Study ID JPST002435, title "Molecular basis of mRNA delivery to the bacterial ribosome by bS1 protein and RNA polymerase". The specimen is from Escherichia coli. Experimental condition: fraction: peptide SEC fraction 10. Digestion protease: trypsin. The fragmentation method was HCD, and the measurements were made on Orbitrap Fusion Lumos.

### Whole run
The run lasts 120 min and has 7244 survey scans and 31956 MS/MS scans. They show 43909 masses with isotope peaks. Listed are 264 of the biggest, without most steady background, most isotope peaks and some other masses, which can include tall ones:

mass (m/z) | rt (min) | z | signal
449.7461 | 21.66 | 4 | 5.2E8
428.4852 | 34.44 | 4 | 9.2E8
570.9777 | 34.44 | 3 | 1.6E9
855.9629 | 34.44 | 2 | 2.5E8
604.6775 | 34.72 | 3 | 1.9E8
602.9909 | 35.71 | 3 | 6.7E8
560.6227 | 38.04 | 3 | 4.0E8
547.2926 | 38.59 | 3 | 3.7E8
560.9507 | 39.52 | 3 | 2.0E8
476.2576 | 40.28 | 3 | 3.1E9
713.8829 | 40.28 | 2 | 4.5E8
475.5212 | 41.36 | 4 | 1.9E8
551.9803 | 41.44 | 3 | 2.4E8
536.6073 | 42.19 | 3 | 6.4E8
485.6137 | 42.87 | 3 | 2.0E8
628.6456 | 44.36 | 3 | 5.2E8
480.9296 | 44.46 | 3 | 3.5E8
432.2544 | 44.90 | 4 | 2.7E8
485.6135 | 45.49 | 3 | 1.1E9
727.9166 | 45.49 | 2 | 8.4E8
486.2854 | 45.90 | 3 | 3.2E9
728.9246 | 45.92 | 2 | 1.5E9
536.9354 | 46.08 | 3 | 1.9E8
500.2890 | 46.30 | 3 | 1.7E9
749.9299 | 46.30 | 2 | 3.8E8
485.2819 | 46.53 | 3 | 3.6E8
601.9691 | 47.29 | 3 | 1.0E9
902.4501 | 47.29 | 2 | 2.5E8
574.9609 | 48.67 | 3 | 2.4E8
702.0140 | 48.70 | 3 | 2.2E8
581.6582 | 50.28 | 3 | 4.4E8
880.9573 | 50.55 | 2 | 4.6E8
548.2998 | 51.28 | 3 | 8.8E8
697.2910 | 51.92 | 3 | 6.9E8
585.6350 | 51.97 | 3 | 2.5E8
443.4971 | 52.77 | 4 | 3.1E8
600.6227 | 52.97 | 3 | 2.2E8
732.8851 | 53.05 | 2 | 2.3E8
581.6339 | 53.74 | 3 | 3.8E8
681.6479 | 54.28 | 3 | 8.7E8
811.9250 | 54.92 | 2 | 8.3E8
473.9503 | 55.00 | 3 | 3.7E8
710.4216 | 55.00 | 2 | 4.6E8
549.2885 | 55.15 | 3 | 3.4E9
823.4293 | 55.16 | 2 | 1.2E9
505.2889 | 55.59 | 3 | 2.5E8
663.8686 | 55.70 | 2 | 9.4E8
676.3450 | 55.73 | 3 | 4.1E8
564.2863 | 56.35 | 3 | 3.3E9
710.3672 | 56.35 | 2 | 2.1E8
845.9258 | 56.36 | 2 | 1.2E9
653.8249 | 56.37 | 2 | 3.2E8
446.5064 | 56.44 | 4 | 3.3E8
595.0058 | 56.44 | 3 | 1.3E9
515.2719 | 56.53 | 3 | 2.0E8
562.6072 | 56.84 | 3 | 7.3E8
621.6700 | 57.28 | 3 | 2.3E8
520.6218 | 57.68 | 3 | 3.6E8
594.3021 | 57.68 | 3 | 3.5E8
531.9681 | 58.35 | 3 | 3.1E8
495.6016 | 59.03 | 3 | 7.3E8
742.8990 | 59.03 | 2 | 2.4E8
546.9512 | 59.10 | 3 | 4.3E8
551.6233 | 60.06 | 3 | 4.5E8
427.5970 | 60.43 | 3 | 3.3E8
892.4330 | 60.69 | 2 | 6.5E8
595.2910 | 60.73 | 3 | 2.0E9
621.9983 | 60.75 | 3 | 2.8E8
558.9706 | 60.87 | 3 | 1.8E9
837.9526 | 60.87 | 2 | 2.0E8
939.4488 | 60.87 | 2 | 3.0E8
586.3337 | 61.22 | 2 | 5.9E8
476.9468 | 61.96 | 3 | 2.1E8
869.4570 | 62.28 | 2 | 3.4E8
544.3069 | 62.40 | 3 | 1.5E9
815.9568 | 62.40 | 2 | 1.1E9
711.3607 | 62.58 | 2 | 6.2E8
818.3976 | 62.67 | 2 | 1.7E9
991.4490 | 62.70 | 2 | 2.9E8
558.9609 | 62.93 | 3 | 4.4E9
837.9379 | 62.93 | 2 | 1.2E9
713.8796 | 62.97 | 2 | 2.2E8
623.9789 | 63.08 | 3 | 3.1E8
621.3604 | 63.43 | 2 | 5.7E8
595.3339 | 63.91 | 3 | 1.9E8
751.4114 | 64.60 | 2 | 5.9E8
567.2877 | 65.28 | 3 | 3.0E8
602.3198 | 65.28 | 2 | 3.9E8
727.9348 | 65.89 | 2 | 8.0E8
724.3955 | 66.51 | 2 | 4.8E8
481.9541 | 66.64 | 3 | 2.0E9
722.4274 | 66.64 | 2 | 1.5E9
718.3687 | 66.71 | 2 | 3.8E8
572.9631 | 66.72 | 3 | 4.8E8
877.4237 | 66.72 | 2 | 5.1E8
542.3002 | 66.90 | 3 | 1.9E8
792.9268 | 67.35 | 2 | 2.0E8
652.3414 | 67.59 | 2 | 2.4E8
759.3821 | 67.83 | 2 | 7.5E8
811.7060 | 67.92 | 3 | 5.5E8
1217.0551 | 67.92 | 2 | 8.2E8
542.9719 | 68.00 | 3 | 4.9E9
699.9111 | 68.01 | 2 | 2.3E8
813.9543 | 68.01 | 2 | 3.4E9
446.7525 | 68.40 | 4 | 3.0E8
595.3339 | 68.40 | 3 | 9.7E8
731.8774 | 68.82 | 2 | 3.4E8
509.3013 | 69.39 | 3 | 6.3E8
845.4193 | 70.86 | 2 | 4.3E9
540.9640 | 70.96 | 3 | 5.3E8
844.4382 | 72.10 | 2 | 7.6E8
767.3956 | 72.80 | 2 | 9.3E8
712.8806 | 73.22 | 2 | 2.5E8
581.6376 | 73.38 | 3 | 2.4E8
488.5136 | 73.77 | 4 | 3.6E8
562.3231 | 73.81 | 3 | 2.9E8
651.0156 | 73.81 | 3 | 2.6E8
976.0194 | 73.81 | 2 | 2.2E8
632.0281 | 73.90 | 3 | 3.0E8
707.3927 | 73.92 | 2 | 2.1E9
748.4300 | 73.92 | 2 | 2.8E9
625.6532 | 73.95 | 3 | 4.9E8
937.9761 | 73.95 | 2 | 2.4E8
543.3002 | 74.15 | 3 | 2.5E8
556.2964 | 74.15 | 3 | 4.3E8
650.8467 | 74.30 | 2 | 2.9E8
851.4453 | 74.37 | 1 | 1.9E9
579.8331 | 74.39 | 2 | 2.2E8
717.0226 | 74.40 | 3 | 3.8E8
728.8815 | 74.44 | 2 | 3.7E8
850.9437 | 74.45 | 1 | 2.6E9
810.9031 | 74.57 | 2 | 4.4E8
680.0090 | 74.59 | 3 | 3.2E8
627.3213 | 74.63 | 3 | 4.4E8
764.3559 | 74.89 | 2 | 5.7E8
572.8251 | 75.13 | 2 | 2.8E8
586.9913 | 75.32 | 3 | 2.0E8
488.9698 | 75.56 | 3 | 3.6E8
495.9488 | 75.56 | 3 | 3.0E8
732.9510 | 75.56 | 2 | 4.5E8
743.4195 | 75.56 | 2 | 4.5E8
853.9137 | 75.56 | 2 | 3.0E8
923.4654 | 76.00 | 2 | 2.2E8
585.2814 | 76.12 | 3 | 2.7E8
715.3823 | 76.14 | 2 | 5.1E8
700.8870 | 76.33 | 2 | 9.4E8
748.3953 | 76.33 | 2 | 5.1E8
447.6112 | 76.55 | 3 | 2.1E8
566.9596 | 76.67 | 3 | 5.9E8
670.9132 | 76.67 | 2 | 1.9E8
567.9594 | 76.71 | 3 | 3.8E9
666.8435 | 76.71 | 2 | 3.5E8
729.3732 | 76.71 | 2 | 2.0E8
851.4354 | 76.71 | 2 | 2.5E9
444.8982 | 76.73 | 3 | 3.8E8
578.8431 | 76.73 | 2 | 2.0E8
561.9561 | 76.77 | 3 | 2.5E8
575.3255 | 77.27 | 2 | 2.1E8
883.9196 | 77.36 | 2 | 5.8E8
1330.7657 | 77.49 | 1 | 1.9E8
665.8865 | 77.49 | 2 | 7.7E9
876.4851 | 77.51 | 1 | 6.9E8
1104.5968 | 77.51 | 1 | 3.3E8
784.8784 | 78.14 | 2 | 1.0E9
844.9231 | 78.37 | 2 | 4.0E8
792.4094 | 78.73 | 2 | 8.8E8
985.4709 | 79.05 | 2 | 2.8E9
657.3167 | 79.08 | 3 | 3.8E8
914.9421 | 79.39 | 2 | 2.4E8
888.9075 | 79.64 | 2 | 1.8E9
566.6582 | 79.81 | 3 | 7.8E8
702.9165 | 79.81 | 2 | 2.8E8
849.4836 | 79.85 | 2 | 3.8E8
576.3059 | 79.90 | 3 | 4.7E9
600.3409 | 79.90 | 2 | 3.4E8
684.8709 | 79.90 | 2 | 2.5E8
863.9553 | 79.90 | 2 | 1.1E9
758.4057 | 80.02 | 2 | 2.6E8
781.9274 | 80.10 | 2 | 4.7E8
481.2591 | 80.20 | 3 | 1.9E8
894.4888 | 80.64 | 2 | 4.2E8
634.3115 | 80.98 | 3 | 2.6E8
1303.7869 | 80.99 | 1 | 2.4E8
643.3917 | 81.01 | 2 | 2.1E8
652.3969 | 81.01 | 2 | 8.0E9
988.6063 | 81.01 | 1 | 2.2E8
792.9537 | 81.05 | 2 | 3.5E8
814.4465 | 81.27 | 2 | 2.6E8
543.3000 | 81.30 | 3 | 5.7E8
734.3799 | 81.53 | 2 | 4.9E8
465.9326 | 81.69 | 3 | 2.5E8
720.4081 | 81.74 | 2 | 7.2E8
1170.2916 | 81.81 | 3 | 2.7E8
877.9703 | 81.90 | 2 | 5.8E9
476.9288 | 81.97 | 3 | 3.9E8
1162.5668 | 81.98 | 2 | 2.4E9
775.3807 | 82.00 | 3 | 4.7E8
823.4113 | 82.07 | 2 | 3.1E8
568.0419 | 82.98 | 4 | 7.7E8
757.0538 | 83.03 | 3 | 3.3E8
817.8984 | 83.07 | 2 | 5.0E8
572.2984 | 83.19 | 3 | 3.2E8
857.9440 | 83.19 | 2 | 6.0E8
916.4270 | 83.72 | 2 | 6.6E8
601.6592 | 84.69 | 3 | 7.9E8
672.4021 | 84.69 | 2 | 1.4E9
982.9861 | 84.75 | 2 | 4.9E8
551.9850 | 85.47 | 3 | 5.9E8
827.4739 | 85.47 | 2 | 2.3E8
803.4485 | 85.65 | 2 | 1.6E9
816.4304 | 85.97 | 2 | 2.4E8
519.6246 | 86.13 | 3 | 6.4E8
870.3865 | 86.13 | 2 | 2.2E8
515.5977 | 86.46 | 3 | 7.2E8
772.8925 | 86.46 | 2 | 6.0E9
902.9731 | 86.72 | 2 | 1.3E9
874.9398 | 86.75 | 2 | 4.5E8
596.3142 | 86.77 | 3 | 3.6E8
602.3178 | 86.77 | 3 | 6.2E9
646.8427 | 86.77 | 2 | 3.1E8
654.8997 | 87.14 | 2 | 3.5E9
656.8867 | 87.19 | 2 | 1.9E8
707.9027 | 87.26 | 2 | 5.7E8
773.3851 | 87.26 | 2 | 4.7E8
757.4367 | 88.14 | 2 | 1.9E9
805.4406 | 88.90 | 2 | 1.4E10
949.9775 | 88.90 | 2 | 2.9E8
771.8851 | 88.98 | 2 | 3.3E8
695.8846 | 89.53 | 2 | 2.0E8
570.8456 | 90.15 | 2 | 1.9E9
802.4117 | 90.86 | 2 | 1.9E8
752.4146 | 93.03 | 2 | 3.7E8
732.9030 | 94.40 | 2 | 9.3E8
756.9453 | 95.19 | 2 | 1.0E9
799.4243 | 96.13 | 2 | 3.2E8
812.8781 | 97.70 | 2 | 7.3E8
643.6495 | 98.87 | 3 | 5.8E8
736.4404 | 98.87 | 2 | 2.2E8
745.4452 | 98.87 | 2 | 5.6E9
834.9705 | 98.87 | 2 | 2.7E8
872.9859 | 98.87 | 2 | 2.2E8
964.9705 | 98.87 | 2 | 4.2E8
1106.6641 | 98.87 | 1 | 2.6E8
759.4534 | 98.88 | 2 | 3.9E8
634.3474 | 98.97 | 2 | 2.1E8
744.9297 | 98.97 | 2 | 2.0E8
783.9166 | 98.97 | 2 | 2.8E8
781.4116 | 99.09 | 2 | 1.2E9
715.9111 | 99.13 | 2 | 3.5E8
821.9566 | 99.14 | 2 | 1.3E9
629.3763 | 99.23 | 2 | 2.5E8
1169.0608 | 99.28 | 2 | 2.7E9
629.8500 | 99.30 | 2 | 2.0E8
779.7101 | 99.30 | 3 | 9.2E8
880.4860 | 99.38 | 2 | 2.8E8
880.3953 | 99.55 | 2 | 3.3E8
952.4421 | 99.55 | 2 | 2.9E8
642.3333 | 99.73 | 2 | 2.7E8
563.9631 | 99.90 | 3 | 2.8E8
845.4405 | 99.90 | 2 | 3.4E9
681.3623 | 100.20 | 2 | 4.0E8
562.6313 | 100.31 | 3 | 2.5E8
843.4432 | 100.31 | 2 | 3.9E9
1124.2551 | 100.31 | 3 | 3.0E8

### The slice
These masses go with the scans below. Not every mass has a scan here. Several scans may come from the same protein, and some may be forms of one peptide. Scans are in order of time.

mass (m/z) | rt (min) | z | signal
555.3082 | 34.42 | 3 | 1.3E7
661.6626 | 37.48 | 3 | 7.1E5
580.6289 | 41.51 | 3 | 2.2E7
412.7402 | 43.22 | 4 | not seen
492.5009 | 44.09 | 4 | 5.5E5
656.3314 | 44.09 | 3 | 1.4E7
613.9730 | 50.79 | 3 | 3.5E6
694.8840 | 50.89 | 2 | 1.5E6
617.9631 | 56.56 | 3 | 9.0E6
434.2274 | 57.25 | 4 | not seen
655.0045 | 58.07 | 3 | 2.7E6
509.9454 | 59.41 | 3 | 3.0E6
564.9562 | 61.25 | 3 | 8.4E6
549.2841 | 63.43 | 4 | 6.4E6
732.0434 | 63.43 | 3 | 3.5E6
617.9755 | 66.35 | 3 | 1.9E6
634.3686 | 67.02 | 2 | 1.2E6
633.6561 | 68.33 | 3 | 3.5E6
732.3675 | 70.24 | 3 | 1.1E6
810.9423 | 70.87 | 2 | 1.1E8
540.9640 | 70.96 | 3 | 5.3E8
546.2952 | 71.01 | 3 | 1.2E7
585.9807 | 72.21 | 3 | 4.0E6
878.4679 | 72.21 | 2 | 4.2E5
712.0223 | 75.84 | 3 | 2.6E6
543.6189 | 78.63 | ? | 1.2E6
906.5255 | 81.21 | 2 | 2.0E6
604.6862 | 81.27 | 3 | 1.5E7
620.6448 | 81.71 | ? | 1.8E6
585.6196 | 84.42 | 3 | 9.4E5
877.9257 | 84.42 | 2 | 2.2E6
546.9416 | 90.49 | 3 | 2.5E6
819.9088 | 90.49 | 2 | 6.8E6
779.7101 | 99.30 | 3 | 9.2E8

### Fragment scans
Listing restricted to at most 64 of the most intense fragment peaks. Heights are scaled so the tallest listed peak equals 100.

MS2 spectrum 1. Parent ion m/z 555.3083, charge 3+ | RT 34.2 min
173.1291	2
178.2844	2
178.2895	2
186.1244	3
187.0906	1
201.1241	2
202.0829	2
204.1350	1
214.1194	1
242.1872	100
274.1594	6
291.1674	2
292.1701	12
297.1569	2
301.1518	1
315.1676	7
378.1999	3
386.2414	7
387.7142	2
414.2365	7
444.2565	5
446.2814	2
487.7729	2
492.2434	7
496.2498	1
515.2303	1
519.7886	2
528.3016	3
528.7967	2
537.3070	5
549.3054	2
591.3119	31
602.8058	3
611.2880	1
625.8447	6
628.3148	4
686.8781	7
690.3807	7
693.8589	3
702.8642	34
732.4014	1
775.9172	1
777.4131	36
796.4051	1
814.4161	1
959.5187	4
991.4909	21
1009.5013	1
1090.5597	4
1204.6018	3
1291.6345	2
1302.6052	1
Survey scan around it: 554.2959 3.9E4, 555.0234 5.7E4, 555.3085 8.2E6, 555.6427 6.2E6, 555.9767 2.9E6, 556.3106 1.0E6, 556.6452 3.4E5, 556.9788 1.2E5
Best hit: none found

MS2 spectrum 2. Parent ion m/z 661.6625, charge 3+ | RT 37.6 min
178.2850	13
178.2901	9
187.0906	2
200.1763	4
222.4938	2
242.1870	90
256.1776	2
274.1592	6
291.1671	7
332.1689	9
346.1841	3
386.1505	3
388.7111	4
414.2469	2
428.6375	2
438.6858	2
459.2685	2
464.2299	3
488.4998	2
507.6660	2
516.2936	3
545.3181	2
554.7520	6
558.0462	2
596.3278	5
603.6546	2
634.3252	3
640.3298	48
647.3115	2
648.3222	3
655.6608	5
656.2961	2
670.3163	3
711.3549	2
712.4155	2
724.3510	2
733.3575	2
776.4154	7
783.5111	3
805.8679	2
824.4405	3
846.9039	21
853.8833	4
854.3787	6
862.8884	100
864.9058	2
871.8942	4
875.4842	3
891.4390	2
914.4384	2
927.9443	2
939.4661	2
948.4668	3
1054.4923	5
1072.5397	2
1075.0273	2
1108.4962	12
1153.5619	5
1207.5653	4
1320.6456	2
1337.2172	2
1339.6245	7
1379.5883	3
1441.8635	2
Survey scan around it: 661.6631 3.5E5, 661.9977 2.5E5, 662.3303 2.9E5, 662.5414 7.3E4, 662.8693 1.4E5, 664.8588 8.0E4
Best hit: RVPYM(ox)LVC(cam)GDKEVESGK
Est. probability: 99%
From: Threonine--tRNA ligase (thrS, Q8XE27)
Assigned peaks: 256.18 [b2], 291.17 [y3], 332.17 [b5^2], 388.71 [b6^2], 516.29 [b4], 554.75 [y10^2], 640.33 [p-CH4SO^3], 648.32 [y6], 655.66 [p-H2O^3], 712.42 [b6-CH4SO], 776.42 [b6], 846.90 [b14^2], 875.48 [b7], 891.44 [y8], 948.47 [y9], 1108.50 [y10], 1207.57 [b10], 1320.65 [y12]

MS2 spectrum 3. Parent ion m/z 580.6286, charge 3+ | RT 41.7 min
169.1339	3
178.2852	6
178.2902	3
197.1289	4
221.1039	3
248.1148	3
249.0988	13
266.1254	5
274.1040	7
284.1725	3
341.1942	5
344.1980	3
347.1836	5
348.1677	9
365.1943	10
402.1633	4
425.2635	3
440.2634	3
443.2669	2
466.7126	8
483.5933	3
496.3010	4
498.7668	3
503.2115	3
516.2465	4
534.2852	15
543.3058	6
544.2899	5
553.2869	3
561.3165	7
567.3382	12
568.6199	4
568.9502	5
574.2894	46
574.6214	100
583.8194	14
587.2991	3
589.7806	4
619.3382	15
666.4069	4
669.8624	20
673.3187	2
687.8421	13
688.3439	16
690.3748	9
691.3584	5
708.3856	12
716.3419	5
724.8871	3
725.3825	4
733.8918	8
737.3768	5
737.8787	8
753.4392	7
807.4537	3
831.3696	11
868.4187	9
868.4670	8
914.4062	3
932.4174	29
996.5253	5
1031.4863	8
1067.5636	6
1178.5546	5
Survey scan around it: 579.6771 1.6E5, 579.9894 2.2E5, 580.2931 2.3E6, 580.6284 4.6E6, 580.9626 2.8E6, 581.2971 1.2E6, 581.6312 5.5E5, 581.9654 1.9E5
Best hit: SGEQTAVAQDSVAAHLR
Est. probability: 99%
From: Histidine--tRNA ligase (hisS, P60908)
Assigned peaks: 274.10 [b3], 284.17 [y5^2], 402.16 [b4], 425.26 [y3], 496.30 [y4], 498.77 [y9^2], 503.21 [b5], 534.29 [y10^2], 567.34 [y5], 574.62 [p-H2O^3], 583.82 [y11^2], 619.34 [y12^2], 666.41 [y6], 669.86 [y13^2], 673.32 [b7], 724.89 [y14-H2O^2], 725.38 [y14-NH3^2], 733.89 [y14^2], 753.44 [y7], 868.47 [y8], 996.53 [y9], 1067.56 [y10]
Probable second peptide in the scan: QHVPVFVTDEM(ox)VGHK, 3+, precursor 580.29. Ions: 266.13 [b2], 341.19 [y3], 365.19 [b3], 440.26 [y4], 561.32 [b5], 587.30 [y5], 708.39 [b6], 716.34 [y6], 807.45 [b7], 831.37 [y7], 932.42 [y8], 1031.49 [y9], 1178.55 [y10]

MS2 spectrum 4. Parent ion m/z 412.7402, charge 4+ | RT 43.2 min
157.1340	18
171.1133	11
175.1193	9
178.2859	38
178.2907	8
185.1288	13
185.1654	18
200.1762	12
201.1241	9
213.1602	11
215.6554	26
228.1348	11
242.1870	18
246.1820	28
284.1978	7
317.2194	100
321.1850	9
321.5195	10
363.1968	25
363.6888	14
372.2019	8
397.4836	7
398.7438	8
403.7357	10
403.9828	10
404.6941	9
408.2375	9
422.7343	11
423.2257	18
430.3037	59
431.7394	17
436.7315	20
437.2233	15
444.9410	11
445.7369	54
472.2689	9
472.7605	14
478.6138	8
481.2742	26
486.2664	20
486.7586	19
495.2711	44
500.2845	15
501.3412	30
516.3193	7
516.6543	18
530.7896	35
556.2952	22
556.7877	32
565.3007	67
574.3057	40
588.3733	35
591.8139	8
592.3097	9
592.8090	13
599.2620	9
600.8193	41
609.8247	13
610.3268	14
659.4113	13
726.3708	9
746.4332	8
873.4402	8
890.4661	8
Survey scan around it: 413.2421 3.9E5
Best hit: QVLHHQFVASALAVK
Est. probability: 99%
From: 6-phospho-beta-glucosidase BglA (bglA, Q46829)
Assigned peaks: 157.13 [int(AL-CO)], 171.11 [int(VA)], 185.13 [int(AL)], 185.17 [int(VL-CO)], 213.16 [int(VL)], 215.66 [y4^2], 228.13 [b2], 246.18 [y2], 284.20 [int(LAV)], 317.22 [y3], 363.20 [b6-H2O^2], 363.69 [b6-NH3^2], 372.20 [b6^2], 408.24 [p-H2O^4], 430.30 [y4], 436.73 [b7-H2O^2], 437.22 [b7-NH3^2], 445.74 [b7^2], 486.27 [b8-H2O^2], 486.76 [b8-NH3^2], 495.27 [b8^2], 501.34 [y5], 530.79 [b9^2], 565.30 [b10-H2O^2], 574.31 [b10^2], 588.37 [y6], 600.82 [b11-H2O^2], 609.82 [b11^2], 610.33 [b11^2 isotope], 659.41 [y7], 726.37 [b6-NH3], 873.44 [b7-NH3], 890.47 [b7]

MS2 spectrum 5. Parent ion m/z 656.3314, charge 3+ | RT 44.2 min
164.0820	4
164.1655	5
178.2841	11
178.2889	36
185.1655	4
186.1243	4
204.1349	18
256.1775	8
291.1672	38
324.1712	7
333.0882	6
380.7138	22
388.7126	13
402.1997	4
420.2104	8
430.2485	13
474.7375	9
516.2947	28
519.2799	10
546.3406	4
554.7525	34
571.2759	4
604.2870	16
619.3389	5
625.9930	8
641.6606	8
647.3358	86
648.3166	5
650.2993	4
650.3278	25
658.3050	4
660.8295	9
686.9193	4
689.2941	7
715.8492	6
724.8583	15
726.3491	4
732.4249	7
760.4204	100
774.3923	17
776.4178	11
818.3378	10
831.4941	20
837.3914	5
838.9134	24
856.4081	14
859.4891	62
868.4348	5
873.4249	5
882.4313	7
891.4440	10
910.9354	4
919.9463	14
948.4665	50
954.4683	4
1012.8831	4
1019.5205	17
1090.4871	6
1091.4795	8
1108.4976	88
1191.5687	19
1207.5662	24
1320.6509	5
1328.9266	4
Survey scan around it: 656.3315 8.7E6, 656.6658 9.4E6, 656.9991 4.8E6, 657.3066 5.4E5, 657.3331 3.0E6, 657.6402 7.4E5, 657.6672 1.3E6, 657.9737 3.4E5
Against scan 2, this peptide measures about 15.99 Da lighter. Shared peaks include that scan's b4, y3, y6, y8, y9, y10, y10^2 and y12. Moved by the same mass, divided by the ion's charge: that scan's b5^2 to 324.17, b6 to 760.42, b6^2 to 380.71, b7 to 859.49, b10 to 1191.57.
Best hit: RVPYMLVC(cam)GDKEVESGK
Est. probability: 99%
From: Threonine--tRNA ligase (thrS, Q8XE27)
Assigned peaks: 186.12 [y2-H2O], 204.13 [y2], 256.18 [b2], 291.17 [y3], 324.17 [b5^2], 333.09 [int(C(cam)GD)], 380.71 [b6^2], 388.71 [y7^2], 402.20 [y4-H2O], 420.21 [y4], 430.25 [b7^2], 474.74 [y9^2], 516.29 [b4], 519.28 [y5], 554.75 [y10^2], 571.28 [y15^3], 604.29 [y11^2], 619.34 [a5], 647.34 [b5], 648.32 [y6], 650.33 [p-H2O^3], 660.83 [y12^2], 715.85 [b12-H2O^2], 724.86 [b12^2], 726.35 [y13^2], 732.42 [a6], 760.42 [b6], 774.39 [b13^2], 776.42 [y7], 831.49 [a7], 838.91 [b14^2], 856.41 [y15^2], 859.49 [b7], 882.43 [b15^2], 891.44 [y8], 910.94 [b16^2], 948.47 [y9], 1019.52 [b8], 1090.49 [y10-H2O], 1091.48 [y10-NH3], 1108.50 [y10], 1191.57 [b10], 1207.57 [y11], 1320.65 [y12]

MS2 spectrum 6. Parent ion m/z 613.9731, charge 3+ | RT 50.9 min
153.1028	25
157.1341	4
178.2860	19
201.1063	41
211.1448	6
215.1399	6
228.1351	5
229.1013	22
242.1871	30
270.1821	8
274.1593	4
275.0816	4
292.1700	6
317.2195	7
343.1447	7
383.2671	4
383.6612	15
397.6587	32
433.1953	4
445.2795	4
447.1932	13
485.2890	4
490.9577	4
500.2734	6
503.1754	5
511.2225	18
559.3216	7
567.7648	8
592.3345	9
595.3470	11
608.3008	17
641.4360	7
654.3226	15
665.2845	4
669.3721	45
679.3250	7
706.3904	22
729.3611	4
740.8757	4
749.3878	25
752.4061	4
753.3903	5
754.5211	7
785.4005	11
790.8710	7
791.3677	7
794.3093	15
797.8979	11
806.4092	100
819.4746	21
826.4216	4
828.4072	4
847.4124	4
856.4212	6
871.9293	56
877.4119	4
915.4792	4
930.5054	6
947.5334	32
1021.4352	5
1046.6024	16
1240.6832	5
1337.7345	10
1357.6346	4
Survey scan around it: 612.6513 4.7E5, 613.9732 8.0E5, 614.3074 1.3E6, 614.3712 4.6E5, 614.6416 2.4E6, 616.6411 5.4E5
Best hit: PMNC(cam)PGHVQIFNQGLK
Est. probability: 99%
From: Threonine--tRNA ligase (thrS, Q8XE27)
Assigned peaks: 201.11 [a2], 228.14 [int(VQ)], 229.10 [b2], 242.19 [y2-H2O], 275.08 [int(NC(cam))], 317.22 [y3], 343.14 [b3], 397.66 [b7^2], 445.28 [y4], 447.19 [b8^2], 503.18 [b4], 511.22 [b9^2], 559.32 [y5], 567.76 [b10^2], 592.33 [y10^2], 608.30 [p-NH3^3], 669.37 [y12^2], 706.39 [y6], 740.88 [y13-NH3^2], 749.39 [y13^2], 794.31 [b7], 797.90 [y14-NH3^2], 806.41 [y14^2], 819.47 [y7], 871.93 [y15^2], 930.51 [y8-NH3], 947.53 [y8], 1021.44 [b9], 1046.60 [y9], 1240.68 [y11], 1337.73 [y12]

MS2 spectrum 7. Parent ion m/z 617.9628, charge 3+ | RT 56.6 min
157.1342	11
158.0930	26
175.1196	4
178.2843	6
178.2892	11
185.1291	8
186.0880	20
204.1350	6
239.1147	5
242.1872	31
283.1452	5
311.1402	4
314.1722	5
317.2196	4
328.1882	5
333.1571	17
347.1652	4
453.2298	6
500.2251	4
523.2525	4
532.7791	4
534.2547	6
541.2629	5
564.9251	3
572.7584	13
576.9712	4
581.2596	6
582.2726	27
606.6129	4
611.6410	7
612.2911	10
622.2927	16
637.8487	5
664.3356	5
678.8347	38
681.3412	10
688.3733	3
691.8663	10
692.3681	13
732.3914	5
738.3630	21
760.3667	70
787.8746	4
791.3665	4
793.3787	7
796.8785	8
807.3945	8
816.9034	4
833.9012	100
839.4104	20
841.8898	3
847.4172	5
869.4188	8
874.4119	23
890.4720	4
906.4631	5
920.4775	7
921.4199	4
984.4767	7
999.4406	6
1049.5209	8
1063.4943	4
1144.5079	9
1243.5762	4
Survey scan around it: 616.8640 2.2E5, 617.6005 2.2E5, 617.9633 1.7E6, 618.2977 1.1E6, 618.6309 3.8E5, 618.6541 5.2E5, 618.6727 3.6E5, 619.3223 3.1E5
Best hit: NAFYLVC(cam)HDSQAELGK
Est. probability: 99%
From: Glycine cleavage system transcriptional activator (gcvA, P0A9F8)
Assigned peaks: 158.09 [a2], 186.09 [b2], 204.14 [y2], 283.15 [int(FY-CO)], 311.14 [int(FY)], 314.17 [int(AEL)], 317.22 [y3], 333.16 [b3], 572.76 [y10^2], 612.29 [p-NH3^3], 622.29 [y11^2], 678.83 [y12^2], 732.39 [y7], 760.37 [y13^2], 833.90 [y14^2], 847.42 [y8], 869.42 [y15^2], 984.48 [y9], 1144.51 [y10], 1243.58 [y11]

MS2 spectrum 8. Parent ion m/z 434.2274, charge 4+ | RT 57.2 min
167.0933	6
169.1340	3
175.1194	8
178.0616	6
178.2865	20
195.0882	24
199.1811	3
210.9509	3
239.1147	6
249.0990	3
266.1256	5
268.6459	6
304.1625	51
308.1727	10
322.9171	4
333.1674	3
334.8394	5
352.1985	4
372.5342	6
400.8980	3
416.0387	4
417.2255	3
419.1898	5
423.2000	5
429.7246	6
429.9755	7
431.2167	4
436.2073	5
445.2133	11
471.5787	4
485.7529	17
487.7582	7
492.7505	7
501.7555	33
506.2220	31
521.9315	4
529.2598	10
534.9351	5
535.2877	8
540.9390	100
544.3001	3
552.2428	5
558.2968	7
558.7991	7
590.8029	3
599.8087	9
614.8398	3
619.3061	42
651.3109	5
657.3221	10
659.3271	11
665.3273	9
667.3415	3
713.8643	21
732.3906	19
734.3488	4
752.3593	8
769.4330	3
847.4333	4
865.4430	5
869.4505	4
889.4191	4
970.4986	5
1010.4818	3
Best hit: IGHLDEVTHIISDER
Est. probability: 99%
From: L-fucose operon activator (fucR, P0ACK8)
Assigned peaks: 167.09 [int(GH-CO)], 175.12 [y1], 195.09 [int(GH)], 239.11 [int(TH)], 268.65 [b5^2], 304.16 [y2], 308.17 [b3], 333.17 [b6^2], 334.84 [b9^3], 352.20 [int(THI)], 372.53 [b10^3], 419.19 [y3], 423.20 [int(GHLD)], 429.72 [p-H2O^4], 429.98 [p-NH3^4], 485.75 [y8^2], 492.75 [b9-H2O^2], 501.76 [b9^2], 506.22 [y4], 521.93 [y13^3], 535.29 [y9^2], 540.94 [y14^3], 558.30 [b10^2], 558.80 [b10^2 isotope], 590.80 [y10-H2O^2], 599.81 [y10^2], 614.84 [b11^2], 619.31 [y5], 657.32 [y11^2], 665.33 [b6], 713.86 [y12^2], 732.39 [y6], 847.43 [b8-H2O], 865.44 [b8], 869.45 [y7], 970.50 [y8]

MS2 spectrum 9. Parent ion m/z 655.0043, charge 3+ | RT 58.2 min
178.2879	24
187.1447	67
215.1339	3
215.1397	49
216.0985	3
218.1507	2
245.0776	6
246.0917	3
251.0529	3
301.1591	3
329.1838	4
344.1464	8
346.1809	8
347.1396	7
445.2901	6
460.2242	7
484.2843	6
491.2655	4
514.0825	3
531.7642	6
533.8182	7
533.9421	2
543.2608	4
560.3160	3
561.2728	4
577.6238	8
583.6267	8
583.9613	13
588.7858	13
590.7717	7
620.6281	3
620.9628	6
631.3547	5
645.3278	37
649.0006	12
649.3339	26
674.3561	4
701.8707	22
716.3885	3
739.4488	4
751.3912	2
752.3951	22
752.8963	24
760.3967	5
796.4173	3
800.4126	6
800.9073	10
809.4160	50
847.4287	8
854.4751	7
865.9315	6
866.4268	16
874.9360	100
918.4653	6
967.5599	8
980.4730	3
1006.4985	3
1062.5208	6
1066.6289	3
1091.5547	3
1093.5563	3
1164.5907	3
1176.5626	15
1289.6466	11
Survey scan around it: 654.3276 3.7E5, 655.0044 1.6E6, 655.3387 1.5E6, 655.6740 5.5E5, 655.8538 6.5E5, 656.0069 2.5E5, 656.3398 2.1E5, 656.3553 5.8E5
Best hit: TLMNTIINGSASEADAARK
Est. probability: 99%
From: Stringent starvation protein A (sspA, P0ACA5)
Assigned peaks: 187.14 [a2], 215.14 [b2], 216.10 [int(NT)], 246.09 [int(MN)], 329.18 [int(NTI)], 346.18 [b3], 347.14 [int(MNT)], 445.29 [y4], 460.22 [b4], 531.76 [y11^2], 543.26 [b5-H2O], 560.32 [y5], 561.27 [b5], 583.63 [y17^3], 583.96 [y17^3 isotope], 588.79 [y12^2], 631.35 [y6], 645.33 [y13^2], 649.00 [p-H2O^3], 649.33 [p-NH3^3], 674.36 [b6], 701.87 [y14^2], 752.40 [y15^2], 752.90 [y15^2 isotope], 760.40 [y7], 800.41 [y16-H2O^2], 800.91 [y16-NH3^2], 809.42 [y16^2], 847.43 [y8], 865.93 [y17-H2O^2], 866.43 [y17-NH3^2], 874.94 [y17^2], 918.47 [y9], 1062.52 [y11], 1176.56 [y12], 1289.65 [y13]

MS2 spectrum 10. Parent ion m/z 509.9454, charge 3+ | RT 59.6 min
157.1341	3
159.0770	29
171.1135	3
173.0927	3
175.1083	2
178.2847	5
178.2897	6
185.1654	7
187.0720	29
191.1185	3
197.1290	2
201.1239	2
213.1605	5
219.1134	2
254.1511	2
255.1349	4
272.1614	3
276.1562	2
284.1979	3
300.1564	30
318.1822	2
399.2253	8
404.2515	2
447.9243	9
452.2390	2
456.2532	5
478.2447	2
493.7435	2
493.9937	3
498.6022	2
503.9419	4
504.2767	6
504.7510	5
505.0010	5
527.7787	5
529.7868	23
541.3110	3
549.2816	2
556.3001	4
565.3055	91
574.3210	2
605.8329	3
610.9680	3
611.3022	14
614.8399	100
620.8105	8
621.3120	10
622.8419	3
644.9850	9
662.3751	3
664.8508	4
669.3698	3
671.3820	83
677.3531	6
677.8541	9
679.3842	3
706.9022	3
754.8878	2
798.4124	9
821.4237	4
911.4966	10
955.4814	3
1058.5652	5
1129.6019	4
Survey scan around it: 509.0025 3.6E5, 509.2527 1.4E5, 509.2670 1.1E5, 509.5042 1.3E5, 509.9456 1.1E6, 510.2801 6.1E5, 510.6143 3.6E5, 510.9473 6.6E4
Best hit: DALVAFLEQHKEK
Est. probability: 99%
From: Histidine--tRNA ligase (hisS, P60908)
Assigned peaks: 159.08 [a2], 171.11 [int(VA)], 185.17 [int(LV-CO)], 187.07 [b2], 191.12 [int(AF-CO)], 213.16 [int(LV)], 219.11 [int(AF)], 272.16 [a3], 276.16 [y2], 284.20 [int(ALV)], 300.16 [b3], 318.18 [int(VAF)], 399.23 [b4], 404.25 [y3], 447.92 [y11^3], 456.25 [y7^2], 503.94 [p-H2O^3], 504.28 [p-H2O^3 isotope], 529.79 [y8^2], 541.31 [y4], 556.30 [y9-H2O^2], 565.31 [y9^2], 605.83 [y10-H2O^2], 614.84 [y10^2], 662.38 [y11-H2O^2], 669.37 [y5], 671.38 [y11^2], 706.90 [y12^2], 798.41 [y6], 911.50 [y7], 1058.57 [y8], 1129.60 [y9]

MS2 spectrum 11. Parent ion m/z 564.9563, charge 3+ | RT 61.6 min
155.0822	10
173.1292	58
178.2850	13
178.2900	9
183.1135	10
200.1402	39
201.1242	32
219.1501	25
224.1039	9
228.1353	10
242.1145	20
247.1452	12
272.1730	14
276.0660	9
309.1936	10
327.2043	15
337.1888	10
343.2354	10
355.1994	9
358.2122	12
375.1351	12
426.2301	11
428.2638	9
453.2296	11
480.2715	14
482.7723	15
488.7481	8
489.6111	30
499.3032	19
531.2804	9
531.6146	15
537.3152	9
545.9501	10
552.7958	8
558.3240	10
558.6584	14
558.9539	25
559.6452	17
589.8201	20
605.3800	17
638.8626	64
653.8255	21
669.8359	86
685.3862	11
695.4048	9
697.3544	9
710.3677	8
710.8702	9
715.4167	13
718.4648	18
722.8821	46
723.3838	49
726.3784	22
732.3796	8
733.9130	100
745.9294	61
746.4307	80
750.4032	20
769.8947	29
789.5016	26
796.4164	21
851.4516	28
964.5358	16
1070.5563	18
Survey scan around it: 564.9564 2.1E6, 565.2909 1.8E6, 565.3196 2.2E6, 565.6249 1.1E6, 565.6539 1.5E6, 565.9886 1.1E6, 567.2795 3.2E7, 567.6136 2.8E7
Best hit: GPSIC(cam)DVLTGGAHGVPR
Est. probability: 98%
From: 6-phospho-beta-glucosidase BglA (bglA, Q46829)
Assigned peaks: 155.08 [b2], 224.10 [b3-H2O], 242.11 [b3], 272.17 [y2], 327.20 [a4], 337.19 [b4-H2O], 355.20 [b4], 375.14 [int(C(cam)DV)], 426.23 [y9^2], 428.26 [y4], 482.77 [y10^2], 545.95 [y16^3], 558.95 [p-H2O^3], 589.82 [y12^2], 669.84 [y13^2], 726.38 [y14^2], 750.40 [y8], 769.89 [y15^2], 851.45 [y9], 964.54 [y10]

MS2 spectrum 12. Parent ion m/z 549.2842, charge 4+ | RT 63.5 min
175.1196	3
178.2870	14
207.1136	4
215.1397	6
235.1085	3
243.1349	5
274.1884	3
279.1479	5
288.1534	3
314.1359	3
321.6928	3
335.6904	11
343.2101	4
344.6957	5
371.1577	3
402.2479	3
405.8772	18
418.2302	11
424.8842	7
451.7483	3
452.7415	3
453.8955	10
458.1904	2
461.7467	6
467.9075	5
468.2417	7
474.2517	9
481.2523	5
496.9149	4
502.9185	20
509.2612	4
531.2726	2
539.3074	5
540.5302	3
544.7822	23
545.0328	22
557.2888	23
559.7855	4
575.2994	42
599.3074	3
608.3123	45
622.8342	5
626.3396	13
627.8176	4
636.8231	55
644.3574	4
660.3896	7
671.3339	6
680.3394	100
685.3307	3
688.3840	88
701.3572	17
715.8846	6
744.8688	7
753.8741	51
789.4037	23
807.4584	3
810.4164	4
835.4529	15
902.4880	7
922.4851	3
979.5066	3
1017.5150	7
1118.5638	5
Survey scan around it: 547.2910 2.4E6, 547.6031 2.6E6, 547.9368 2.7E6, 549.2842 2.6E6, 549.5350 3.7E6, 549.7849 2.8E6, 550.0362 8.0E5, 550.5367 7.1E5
Best hit: RSVMTLFSGPTDIYSHQVR
Est. probability: 99%
From: Stringent starvation protein A (sspA, P0ACA5)
Assigned peaks: 175.12 [y1], 207.11 [int(FS-CO)], 215.14 [int(TL)], 235.11 [int(FS)], 274.19 [y2], 279.15 [b5-H2O^2], 288.15 [b5^2], 314.14 [int(PTD)], 335.69 [b6-H2O^2], 343.21 [b3], 344.70 [b6^2], 371.16 [int(GPTD)], 402.25 [y3], 405.88 [y10^3], 418.23 [b7^2], 424.88 [y11^3], 451.75 [y7^2], 452.74 [b8-H2O^2], 453.90 [y12^3], 461.75 [b8^2], 474.25 [b4], 481.25 [b9-H2O^2], 502.92 [y13^3], 509.26 [y8^2], 539.31 [y4], 544.78 [p-H2O^4], 545.03 [p-NH3^4], 557.29 [b5-H2O], 559.79 [y9^2], 575.30 [b5], 599.31 [y10-H2O^2], 608.31 [y10^2], 626.34 [y5], 627.82 [y11-H2O^2], 636.82 [y11^2], 660.39 [a6], 671.33 [y12-H2O^2], 680.34 [y12^2], 688.38 [b6], 744.87 [y13-H2O^2], 753.87 [y13^2], 789.40 [y6], 807.46 [a7], 810.42 [y14^2], 835.45 [b7], 902.49 [y7], 922.49 [b8], 979.51 [b9], 1017.52 [y8], 1118.56 [y9]

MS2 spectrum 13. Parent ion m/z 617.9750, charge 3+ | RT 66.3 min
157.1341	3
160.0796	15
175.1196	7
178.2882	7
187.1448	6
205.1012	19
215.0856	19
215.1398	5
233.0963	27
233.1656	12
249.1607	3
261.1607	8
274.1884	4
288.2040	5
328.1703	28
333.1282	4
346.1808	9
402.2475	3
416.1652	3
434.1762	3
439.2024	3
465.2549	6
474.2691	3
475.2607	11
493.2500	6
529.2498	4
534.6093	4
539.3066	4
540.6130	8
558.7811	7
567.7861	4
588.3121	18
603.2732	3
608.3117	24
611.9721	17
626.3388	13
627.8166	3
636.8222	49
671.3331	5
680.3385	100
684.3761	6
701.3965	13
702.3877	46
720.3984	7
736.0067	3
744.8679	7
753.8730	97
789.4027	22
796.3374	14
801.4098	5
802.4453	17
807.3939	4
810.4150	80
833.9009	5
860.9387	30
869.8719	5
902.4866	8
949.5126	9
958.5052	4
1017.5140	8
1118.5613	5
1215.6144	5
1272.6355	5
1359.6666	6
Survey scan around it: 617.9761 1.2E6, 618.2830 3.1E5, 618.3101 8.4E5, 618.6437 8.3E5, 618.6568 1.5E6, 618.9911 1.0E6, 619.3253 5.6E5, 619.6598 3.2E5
Compared with scan 12, this peptide measures about 342.20 Da lighter. Shared peaks include scan 12's y7, y8, y9, y10^2, y11^2, y12^2, y13^2 and y14^2. Moved by the same mass: scan 12's b5 to 233.10 (b2 here), b6 to 346.18 (b3 here), b7 to 493.25 (b4 here).
Best hit: MTLFSGPTDIYSHQVR
Est. probability: 99%
From: Stringent starvation protein A (sspA, P0ACA5)
Assigned peaks: 175.12 [y1], 187.14 [int(TL-CO)], 205.10 [a2], 215.09 [b2-H2O], 215.14 [int(TL)], 233.10 [b2], 233.17 [int(LF-CO)], 261.16 [int(LF)], 274.19 [y2], 328.17 [b3-H2O], 346.18 [b3], 402.25 [y3], 465.25 [a4], 493.25 [b4], 539.31 [y4], 540.61 [y14^3], 608.31 [y10^2], 611.97 [p-H2O^3], 626.34 [y5], 627.82 [y11-H2O^2], 636.82 [y11^2], 671.33 [y12-H2O^2], 680.34 [y12^2], 744.87 [y13-H2O^2], 753.87 [y13^2], 789.40 [y6], 801.41 [y14-H2O^2], 810.42 [y14^2], 860.94 [y15^2], 902.49 [y7], 1017.51 [y8], 1118.56 [y9], 1215.61 [y10], 1272.64 [y11], 1359.67 [y12]

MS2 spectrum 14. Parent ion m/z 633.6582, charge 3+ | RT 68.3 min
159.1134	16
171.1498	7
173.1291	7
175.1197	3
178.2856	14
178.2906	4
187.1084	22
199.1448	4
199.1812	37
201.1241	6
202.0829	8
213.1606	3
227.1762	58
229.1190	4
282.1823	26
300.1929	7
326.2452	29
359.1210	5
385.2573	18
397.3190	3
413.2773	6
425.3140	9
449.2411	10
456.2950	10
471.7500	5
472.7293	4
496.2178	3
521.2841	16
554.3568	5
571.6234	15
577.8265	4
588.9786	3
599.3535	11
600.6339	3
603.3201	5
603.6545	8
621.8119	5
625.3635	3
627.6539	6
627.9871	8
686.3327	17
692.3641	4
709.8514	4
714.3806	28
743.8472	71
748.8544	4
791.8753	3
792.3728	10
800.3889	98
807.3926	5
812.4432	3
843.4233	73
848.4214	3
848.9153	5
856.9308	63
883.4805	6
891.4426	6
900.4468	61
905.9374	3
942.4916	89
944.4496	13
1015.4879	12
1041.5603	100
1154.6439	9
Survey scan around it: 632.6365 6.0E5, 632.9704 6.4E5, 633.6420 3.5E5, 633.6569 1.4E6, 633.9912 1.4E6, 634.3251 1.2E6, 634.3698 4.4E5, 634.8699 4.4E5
Best hit: VSILDENIAHDDKPGLY
Est. probability: 99%
From: Threonine--tRNA ligase (thrS, Q8XE27)
Assigned peaks: 159.11 [a2], 173.13 [int(SI-CO)], 187.11 [b2], 199.18 [int(IL-CO)], 201.12 [int(SI)], 227.18 [int(IL)], 229.12 [int(LD)], 282.18 [b3-H2O], 300.19 [b3], 359.12 [int(DEN)], 413.28 [b4], 449.24 [y4], 472.73 [y8^2], 496.22 [int(HDDK)], 571.62 [y15^3], 600.63 [y16^3], 621.81 [y11^2], 627.65 [p-H2O^3], 627.99 [p-NH3^3], 686.33 [y12^2], 692.36 [y6], 743.85 [y13^2], 791.88 [y14-NH3^2], 800.39 [y14^2], 807.39 [y7], 848.42 [y15-NH3^2], 848.92 [y15-NH3^2 isotope], 856.93 [y15^2], 891.44 [y16-H2O^2], 900.45 [y16^2], 944.45 [y8], 1015.49 [y9]

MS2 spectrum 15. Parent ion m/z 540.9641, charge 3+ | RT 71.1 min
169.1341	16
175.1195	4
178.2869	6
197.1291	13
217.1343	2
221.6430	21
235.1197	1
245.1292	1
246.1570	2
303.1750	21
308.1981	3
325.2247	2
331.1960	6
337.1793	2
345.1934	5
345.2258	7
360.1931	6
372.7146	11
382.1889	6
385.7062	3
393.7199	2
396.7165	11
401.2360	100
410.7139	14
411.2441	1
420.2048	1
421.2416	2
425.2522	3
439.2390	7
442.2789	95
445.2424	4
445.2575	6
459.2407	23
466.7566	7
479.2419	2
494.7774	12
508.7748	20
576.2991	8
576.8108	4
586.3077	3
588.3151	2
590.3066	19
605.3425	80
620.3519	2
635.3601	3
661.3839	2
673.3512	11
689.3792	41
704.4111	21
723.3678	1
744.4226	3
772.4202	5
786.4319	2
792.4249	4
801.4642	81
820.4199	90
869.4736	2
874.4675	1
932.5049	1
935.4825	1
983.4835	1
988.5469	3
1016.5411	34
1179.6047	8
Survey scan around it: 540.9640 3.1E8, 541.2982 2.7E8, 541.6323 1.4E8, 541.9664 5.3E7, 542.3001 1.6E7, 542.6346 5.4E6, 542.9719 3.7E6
Best hit: FPHPPLMPVYPVAR
Est. probability: 99%
From: Stringent starvation protein A (sspA, P0ACA5)
Assigned peaks: 169.13 [int(PV-CO)], 175.12 [y1], 197.13 [int(PV)], 217.13 [a2], 221.64 [y4^2], 235.12 [int(PH)], 245.13 [b2], 246.16 [y2], 303.18 [y5^2], 308.20 [int(PPL)], 345.19 [b6^2], 345.23 [y3], 360.19 [int(PVY)], 382.19 [b3], 401.24 [y7^2], 410.71 [b7^2], 425.25 [y4-NH3], 439.24 [int(PPLM)], 442.28 [y4], 445.26 [int(HPPL)], 459.24 [b8^2], 466.76 [y8^2], 479.24 [b4], 508.77 [b9^2], 576.30 [b5], 588.32 [y5-NH3], 590.31 [b10^2], 605.34 [y5], 620.35 [y11^2], 635.36 [int(PPLMPV)], 661.38 [a6], 673.35 [int(PHPPLM)], 689.38 [b6], 704.41 [y6], 792.42 [a7], 801.46 [y7], 820.42 [b7], 932.50 [y8], 988.55 [a9], 1016.54 [b9], 1179.60 [b10]

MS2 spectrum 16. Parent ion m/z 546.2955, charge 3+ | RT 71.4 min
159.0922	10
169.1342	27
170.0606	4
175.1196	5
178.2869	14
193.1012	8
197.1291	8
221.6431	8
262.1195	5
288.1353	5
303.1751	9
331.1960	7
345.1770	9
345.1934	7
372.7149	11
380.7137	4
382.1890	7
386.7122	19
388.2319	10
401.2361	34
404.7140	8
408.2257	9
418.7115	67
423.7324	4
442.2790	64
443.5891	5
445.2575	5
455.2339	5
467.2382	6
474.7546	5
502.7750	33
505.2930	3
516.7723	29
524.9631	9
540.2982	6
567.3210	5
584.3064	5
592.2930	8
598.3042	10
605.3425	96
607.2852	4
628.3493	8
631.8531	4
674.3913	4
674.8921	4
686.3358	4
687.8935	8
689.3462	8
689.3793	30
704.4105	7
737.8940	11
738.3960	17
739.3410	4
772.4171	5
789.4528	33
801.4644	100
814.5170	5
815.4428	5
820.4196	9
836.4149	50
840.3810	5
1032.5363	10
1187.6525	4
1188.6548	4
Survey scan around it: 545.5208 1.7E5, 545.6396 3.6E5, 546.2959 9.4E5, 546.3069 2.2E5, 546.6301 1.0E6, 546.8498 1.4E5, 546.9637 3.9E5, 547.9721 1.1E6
Compared with scan 15, the neutral mass is about 15.99 Da heavier. Recurring here: that scan's y1, y4, y4^2, y5, y5^2, y6, y7 and y7^2. Moved by the same mass, divided by the ion's charge: scan 15's b7 to 836.41, b7^2 to 418.71, b8^2 to 467.24, b9 to 1032.54, b9^2 to 516.77.
Best hit: FPHPPLM(ox)PVYPVAR
Est. probability: 99%
From: Stringent starvation protein A (sspA, P0ACA5)
Assigned peaks: 169.13 [int(PV-CO)], 175.12 [y1], 197.13 [int(PV)], 221.64 [y4^2], 303.18 [y5^2], 345.19 [b6^2], 382.19 [b3], 401.24 [y7^2], 418.71 [b7^2], 442.28 [y4], 445.26 [int(HPPL)], 455.23 [int(PPLM(ox))], 467.24 [b8^2], 474.75 [y8^2], 516.77 [b9^2], 524.96 [p-CH4SO^3], 598.30 [b10^2], 605.34 [y5], 628.35 [y11^2], 689.35 [int(PHPPLM(ox))], 689.38 [b6], 704.41 [y6], 772.42 [b7-CH4SO], 801.46 [y7], 836.41 [b7], 1032.54 [b9]

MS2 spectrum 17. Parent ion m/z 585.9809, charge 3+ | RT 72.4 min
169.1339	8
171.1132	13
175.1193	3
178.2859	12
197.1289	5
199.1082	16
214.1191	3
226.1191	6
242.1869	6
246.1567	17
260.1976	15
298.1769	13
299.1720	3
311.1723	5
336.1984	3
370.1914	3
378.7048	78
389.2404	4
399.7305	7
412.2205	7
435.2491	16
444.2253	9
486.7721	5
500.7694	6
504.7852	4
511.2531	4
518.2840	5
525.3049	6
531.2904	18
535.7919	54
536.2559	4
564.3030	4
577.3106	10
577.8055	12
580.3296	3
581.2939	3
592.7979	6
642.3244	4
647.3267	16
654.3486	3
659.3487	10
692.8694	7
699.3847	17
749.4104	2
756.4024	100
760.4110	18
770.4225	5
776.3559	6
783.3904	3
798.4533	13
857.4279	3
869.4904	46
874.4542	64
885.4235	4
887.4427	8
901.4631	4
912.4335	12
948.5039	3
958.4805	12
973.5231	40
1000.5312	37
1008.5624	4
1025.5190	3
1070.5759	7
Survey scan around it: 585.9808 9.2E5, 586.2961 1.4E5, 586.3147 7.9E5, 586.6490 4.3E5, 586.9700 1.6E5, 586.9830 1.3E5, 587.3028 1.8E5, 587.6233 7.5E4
Best hit: VKGDWLVAMPQGLDAR
Est. probability: 99%
From: Probable acrylyl-CoA reductase AcuI (acuI, P26646)
Assigned peaks: 171.11 [int(VA)], 175.12 [y1], 226.12 [int(PQ)], 246.16 [y2], 299.17 [int(QGL)], 370.19 [y7-NH3^2], 378.70 [y7^2], 399.73 [b7^2], 435.25 [b8^2], 444.23 [y8^2], 500.77 [b9^2], 511.25 [int(PQGLD)], 531.29 [y5], 577.31 [y11-NH3^2], 642.32 [y6-NH3], 659.35 [y6], 699.38 [b6], 756.40 [y7], 798.45 [b7], 869.49 [b8], 887.44 [y8], 958.48 [y9], 1000.53 [b9]

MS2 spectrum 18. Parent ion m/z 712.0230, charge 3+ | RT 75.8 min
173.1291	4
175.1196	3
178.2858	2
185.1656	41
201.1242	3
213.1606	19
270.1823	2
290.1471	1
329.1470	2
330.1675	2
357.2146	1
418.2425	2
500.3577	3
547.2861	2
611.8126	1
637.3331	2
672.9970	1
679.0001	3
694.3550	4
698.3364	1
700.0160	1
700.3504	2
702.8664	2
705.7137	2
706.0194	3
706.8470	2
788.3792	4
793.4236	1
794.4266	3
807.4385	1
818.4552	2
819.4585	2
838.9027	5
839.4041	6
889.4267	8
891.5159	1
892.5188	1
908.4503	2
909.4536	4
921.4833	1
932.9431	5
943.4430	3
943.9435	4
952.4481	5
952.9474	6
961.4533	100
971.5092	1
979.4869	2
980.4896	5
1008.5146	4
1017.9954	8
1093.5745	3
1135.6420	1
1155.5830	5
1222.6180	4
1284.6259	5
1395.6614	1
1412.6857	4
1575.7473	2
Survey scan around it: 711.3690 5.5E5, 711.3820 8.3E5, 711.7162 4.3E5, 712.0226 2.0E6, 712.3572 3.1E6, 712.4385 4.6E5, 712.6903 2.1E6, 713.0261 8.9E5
Best hit: VIGSTTYQEFSNIFEKDR
Est. probability: 99%
From: ATP-dependent Clp protease ATP-binding subunit ClpA (clpA, P0ABI1)
Assigned peaks: 175.12 [y1], 185.17 [a2], 213.16 [b2], 270.18 [b3], 290.15 [y2], 357.21 [b4], 418.24 [y3], 547.29 [y4], 679.00 [y17^3], 694.36 [y5], 698.34 [y11-NH3^2], 706.02 [p-H2O^3], 706.85 [y11^2], 788.38 [y12^2], 807.44 [y6], 838.90 [y13^2], 839.40 [y13^2 isotope], 889.43 [y14^2], 921.48 [y7], 932.94 [y15^2], 952.45 [y16-H2O^2], 952.95 [y16-NH3^2], 961.45 [y16^2], 1008.51 [y8], 1018.00 [y17^2], 1155.58 [y9], 1284.63 [y10], 1395.66 [y11-NH3], 1412.69 [y11], 1575.75 [y12]

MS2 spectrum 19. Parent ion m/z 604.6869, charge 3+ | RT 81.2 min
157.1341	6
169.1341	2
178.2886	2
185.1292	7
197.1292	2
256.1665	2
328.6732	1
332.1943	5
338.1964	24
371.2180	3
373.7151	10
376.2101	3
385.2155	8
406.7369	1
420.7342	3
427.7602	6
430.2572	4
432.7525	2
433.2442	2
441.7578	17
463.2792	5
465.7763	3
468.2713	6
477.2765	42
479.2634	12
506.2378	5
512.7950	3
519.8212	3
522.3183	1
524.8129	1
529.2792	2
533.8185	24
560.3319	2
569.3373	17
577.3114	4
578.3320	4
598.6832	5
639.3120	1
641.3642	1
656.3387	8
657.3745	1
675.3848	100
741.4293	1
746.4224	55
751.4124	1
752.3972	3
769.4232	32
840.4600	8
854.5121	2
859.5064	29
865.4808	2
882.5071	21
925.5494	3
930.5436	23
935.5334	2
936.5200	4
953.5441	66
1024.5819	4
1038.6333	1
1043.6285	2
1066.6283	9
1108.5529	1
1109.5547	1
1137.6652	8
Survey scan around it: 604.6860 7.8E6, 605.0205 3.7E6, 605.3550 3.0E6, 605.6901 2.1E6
Best hit: QLREELLAIAPVFGQK
Est. probability: 99%
From: Stringent starvation protein A (sspA, P0ACA5)
Assigned peaks: 157.13 [int(LA-CO)], 169.13 [int(PV-CO)], 185.13 [int(LA)], 197.13 [int(PV)], 256.17 [int(AIA)], 328.67 [b5^2], 332.19 [y3], 338.20 [y6^2], 373.72 [y7^2], 376.21 [b6-H2O^2], 385.22 [b6^2], 430.26 [y8^2], 432.75 [b7-H2O^2], 433.24 [b7-NH3^2], 441.76 [b7^2], 465.78 [y9^2], 468.27 [b8-H2O^2], 477.28 [b8^2], 479.26 [y4], 522.32 [y10^2], 524.81 [b9-H2O^2], 529.28 [int(PVFGQ)], 533.82 [b9^2], 560.33 [b10-H2O^2], 569.34 [b10^2], 578.33 [y5], 598.68 [p-H2O^3], 639.31 [b5-NH3], 656.34 [b5], 675.38 [y6], 741.43 [a6], 746.42 [y7], 751.41 [b6-H2O], 752.40 [b6-NH3], 769.42 [b6], 854.51 [a7], 859.51 [y8], 865.48 [b7-NH3], 882.51 [b7], 925.55 [a8], 930.54 [y9], 935.53 [b8-H2O], 936.52 [b8-NH3], 953.54 [b8], 1038.63 [a9], 1043.63 [y10], 1066.63 [b9], 1137.67 [b10]

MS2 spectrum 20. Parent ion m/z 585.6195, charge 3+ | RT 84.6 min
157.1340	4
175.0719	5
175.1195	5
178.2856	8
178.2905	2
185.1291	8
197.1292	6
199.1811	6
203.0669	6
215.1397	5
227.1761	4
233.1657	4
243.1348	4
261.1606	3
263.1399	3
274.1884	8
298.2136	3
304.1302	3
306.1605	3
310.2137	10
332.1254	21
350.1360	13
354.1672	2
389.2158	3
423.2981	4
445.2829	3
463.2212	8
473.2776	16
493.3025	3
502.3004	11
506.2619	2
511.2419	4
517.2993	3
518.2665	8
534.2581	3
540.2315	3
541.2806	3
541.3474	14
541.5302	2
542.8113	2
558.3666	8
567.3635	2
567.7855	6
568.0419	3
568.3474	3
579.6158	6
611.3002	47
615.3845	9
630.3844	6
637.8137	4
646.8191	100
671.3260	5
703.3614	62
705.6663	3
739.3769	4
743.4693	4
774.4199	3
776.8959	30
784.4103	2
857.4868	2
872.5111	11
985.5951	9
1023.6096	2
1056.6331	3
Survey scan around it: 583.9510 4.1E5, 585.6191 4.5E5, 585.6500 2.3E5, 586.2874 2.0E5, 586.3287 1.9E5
Best hit: DSFLASLTEAEREMR
Est. probability: 99%
From: Stringent starvation protein A (sspA, P0ACA5)
Assigned peaks: 157.13 [int(LA-CO)], 175.07 [a2], 175.12 [y1], 185.13 [int(LA)], 197.13 [int(LT-H2O)], 203.07 [b2], 215.14 [int(LT)], 233.17 [int(FL-CO)], 261.16 [int(FL)], 306.16 [y2], 332.13 [b3-H2O], 350.14 [b3], 463.22 [b4], 506.26 [a5], 511.24 [y8^2], 518.27 [y13^3], 534.26 [b5], 567.79 [y9^2], 579.62 [p-H2O^3], 611.30 [y10^2], 637.81 [y11-H2O^2], 646.82 [y11^2], 703.36 [y12^2], 776.90 [y13^2]

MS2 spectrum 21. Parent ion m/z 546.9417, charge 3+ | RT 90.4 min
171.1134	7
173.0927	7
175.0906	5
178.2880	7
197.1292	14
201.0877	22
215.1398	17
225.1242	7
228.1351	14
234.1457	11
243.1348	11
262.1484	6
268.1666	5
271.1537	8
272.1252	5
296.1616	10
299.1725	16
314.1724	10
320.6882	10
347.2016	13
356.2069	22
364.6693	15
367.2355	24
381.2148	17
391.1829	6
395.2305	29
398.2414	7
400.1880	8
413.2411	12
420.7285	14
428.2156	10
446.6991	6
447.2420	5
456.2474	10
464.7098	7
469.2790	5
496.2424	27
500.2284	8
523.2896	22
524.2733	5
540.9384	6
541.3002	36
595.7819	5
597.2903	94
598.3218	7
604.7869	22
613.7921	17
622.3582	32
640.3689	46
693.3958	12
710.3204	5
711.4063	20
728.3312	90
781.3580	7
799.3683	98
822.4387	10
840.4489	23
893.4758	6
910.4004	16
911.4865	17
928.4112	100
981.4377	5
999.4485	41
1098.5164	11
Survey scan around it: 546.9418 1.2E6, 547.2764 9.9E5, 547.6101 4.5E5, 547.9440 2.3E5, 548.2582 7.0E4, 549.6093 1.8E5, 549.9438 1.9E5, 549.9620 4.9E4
Best hit: ELAVQVAEAMTDFSK
Est. probability: 99%
From: ATP-dependent RNA helicase DeaD (deaD, Q8XA87)
Assigned peaks: 171.11 [int(AV)], 173.09 [int(AE-CO)], 201.09 [int(AE)], 215.14 [a2], 225.12 [b2-H2O], 228.14 [int(VQ)], 234.15 [y2], 243.13 [b2], 272.13 [int(AEA)], 296.16 [b3-H2O], 299.17 [int(AVQ)], 314.17 [b3], 364.67 [y6^2], 381.21 [y3], 391.18 [y7-H2O^2], 395.23 [b4-H2O], 398.24 [int(AVQV)], 400.19 [y7^2], 413.24 [b4], 428.22 [int(QVAE)], 464.71 [y8^2], 496.24 [y4], 500.23 [y9^2], 523.29 [b5-H2O], 524.27 [b5-NH3], 540.94 [p-H2O^3], 541.30 [b5], 597.29 [y5], 604.79 [y11-H2O^2], 613.79 [y11^2], 622.36 [b6-H2O], 640.37 [b6], 693.40 [b7-H2O], 710.32 [y6-H2O], 711.41 [b7], 728.33 [y6], 781.36 [y7-H2O], 799.37 [y7], 822.44 [b8-H2O], 840.45 [b8], 893.48 [b9-H2O], 910.40 [y8-H2O], 911.49 [b9], 928.41 [y8], 981.44 [y9-H2O], 999.45 [y9], 1098.52 [y10]

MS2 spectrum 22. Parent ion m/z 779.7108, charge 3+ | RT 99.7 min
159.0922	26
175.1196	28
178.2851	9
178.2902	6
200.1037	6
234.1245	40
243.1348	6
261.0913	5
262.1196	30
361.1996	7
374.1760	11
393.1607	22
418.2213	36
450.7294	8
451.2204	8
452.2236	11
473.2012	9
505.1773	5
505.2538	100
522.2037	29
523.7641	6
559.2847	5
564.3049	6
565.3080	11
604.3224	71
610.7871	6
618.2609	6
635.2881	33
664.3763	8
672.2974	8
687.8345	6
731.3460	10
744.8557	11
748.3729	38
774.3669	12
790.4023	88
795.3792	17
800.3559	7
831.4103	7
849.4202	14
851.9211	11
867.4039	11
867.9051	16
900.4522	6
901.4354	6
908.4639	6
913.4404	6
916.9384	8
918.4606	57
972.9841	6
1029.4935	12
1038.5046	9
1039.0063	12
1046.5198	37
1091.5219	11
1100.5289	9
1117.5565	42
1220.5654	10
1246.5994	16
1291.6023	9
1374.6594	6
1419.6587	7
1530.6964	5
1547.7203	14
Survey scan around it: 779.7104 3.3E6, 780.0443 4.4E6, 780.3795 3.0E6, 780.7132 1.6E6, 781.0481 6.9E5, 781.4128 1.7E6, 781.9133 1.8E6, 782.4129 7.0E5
Best hit: unknown

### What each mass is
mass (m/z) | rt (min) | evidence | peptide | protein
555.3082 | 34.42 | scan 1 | not assigned | -
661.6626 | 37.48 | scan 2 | RVPYM(ox)LVC(cam)GDKEVESGK | thrS
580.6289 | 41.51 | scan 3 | SGEQTAVAQDSVAAHLR | hisS
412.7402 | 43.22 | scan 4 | QVLHHQFVASALAVK | bglA
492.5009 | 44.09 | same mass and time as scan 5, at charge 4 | RVPYMLVC(cam)GDKEVESGK | thrS
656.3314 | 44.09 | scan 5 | RVPYMLVC(cam)GDKEVESGK | thrS
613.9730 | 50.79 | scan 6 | PMNC(cam)PGHVQIFNQGLK | thrS
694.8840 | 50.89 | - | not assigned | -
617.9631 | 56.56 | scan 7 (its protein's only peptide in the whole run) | NAFYLVC(cam)HDSQAELGK | gcvA (rests on one peptide)
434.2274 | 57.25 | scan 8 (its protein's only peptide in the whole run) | IGHLDEVTHIISDER | fucR (rests on one peptide)
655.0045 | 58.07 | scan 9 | TLMNTIINGSASEADAARK | sspA
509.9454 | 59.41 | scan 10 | DALVAFLEQHKEK | hisS
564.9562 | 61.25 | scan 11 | GPSIC(cam)DVLTGGAHGVPR | bglA
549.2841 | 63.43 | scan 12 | RSVMTLFSGPTDIYSHQVR | sspA
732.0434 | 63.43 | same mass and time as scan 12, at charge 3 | RSVMTLFSGPTDIYSHQVR | sspA
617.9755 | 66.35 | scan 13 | MTLFSGPTDIYSHQVR | sspA
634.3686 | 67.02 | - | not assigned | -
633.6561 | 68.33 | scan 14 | VSILDENIAHDDKPGLY | thrS
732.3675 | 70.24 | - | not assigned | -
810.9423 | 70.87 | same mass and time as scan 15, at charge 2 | FPHPPLMPVYPVAR | sspA
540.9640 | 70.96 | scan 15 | FPHPPLMPVYPVAR | sspA
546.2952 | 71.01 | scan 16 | FPHPPLM(ox)PVYPVAR | sspA
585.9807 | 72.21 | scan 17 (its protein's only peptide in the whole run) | VKGDWLVAMPQGLDAR | acuI (rests on one peptide)
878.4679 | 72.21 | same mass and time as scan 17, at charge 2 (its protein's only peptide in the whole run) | VKGDWLVAMPQGLDAR | acuI (rests on one peptide)
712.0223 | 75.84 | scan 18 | VIGSTTYQEFSNIFEKDR | clpA
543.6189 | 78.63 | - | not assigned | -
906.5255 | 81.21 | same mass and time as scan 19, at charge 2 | QLREELLAIAPVFGQK | sspA
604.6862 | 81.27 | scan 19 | QLREELLAIAPVFGQK | sspA
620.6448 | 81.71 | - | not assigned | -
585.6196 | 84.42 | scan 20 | DSFLASLTEAEREMR | sspA
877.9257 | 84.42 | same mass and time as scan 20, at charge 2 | DSFLASLTEAEREMR | sspA
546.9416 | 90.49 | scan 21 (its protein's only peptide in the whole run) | ELAVQVAEAMTDFSK | deaD (rests on one peptide)
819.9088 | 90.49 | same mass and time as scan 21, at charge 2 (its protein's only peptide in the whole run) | ELAVQVAEAMTDFSK | deaD (rests on one peptide)
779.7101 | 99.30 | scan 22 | not assigned | -

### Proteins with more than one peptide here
- Scans 2, 5, 6 and 14: 3 peptides of Threonine--tRNA ligase (thrS, Q8XE27). These scans cover residues 157-173, 331-346 and 589-605 of its 642 residues.
- Scans 3 and 10: 2 peptides of Histidine--tRNA ligase (hisS, P60908). These scans cover residues 179-191 and 404-420 of its 424 residues.
- Scans 4 and 11: 2 peptides of 6-phospho-beta-glucosidase BglA (bglA, Q46829). These scans cover residues 33-49 and 213-227 of its 479 residues.
- Scans 9, 12, 13, 15, 16, 19 and 20: 6 peptides of Stringent starvation protein A (sspA, P0ACA5). These scans cover residues 8-26, 83-96, 112-146 and 194-208 of its 212 residues.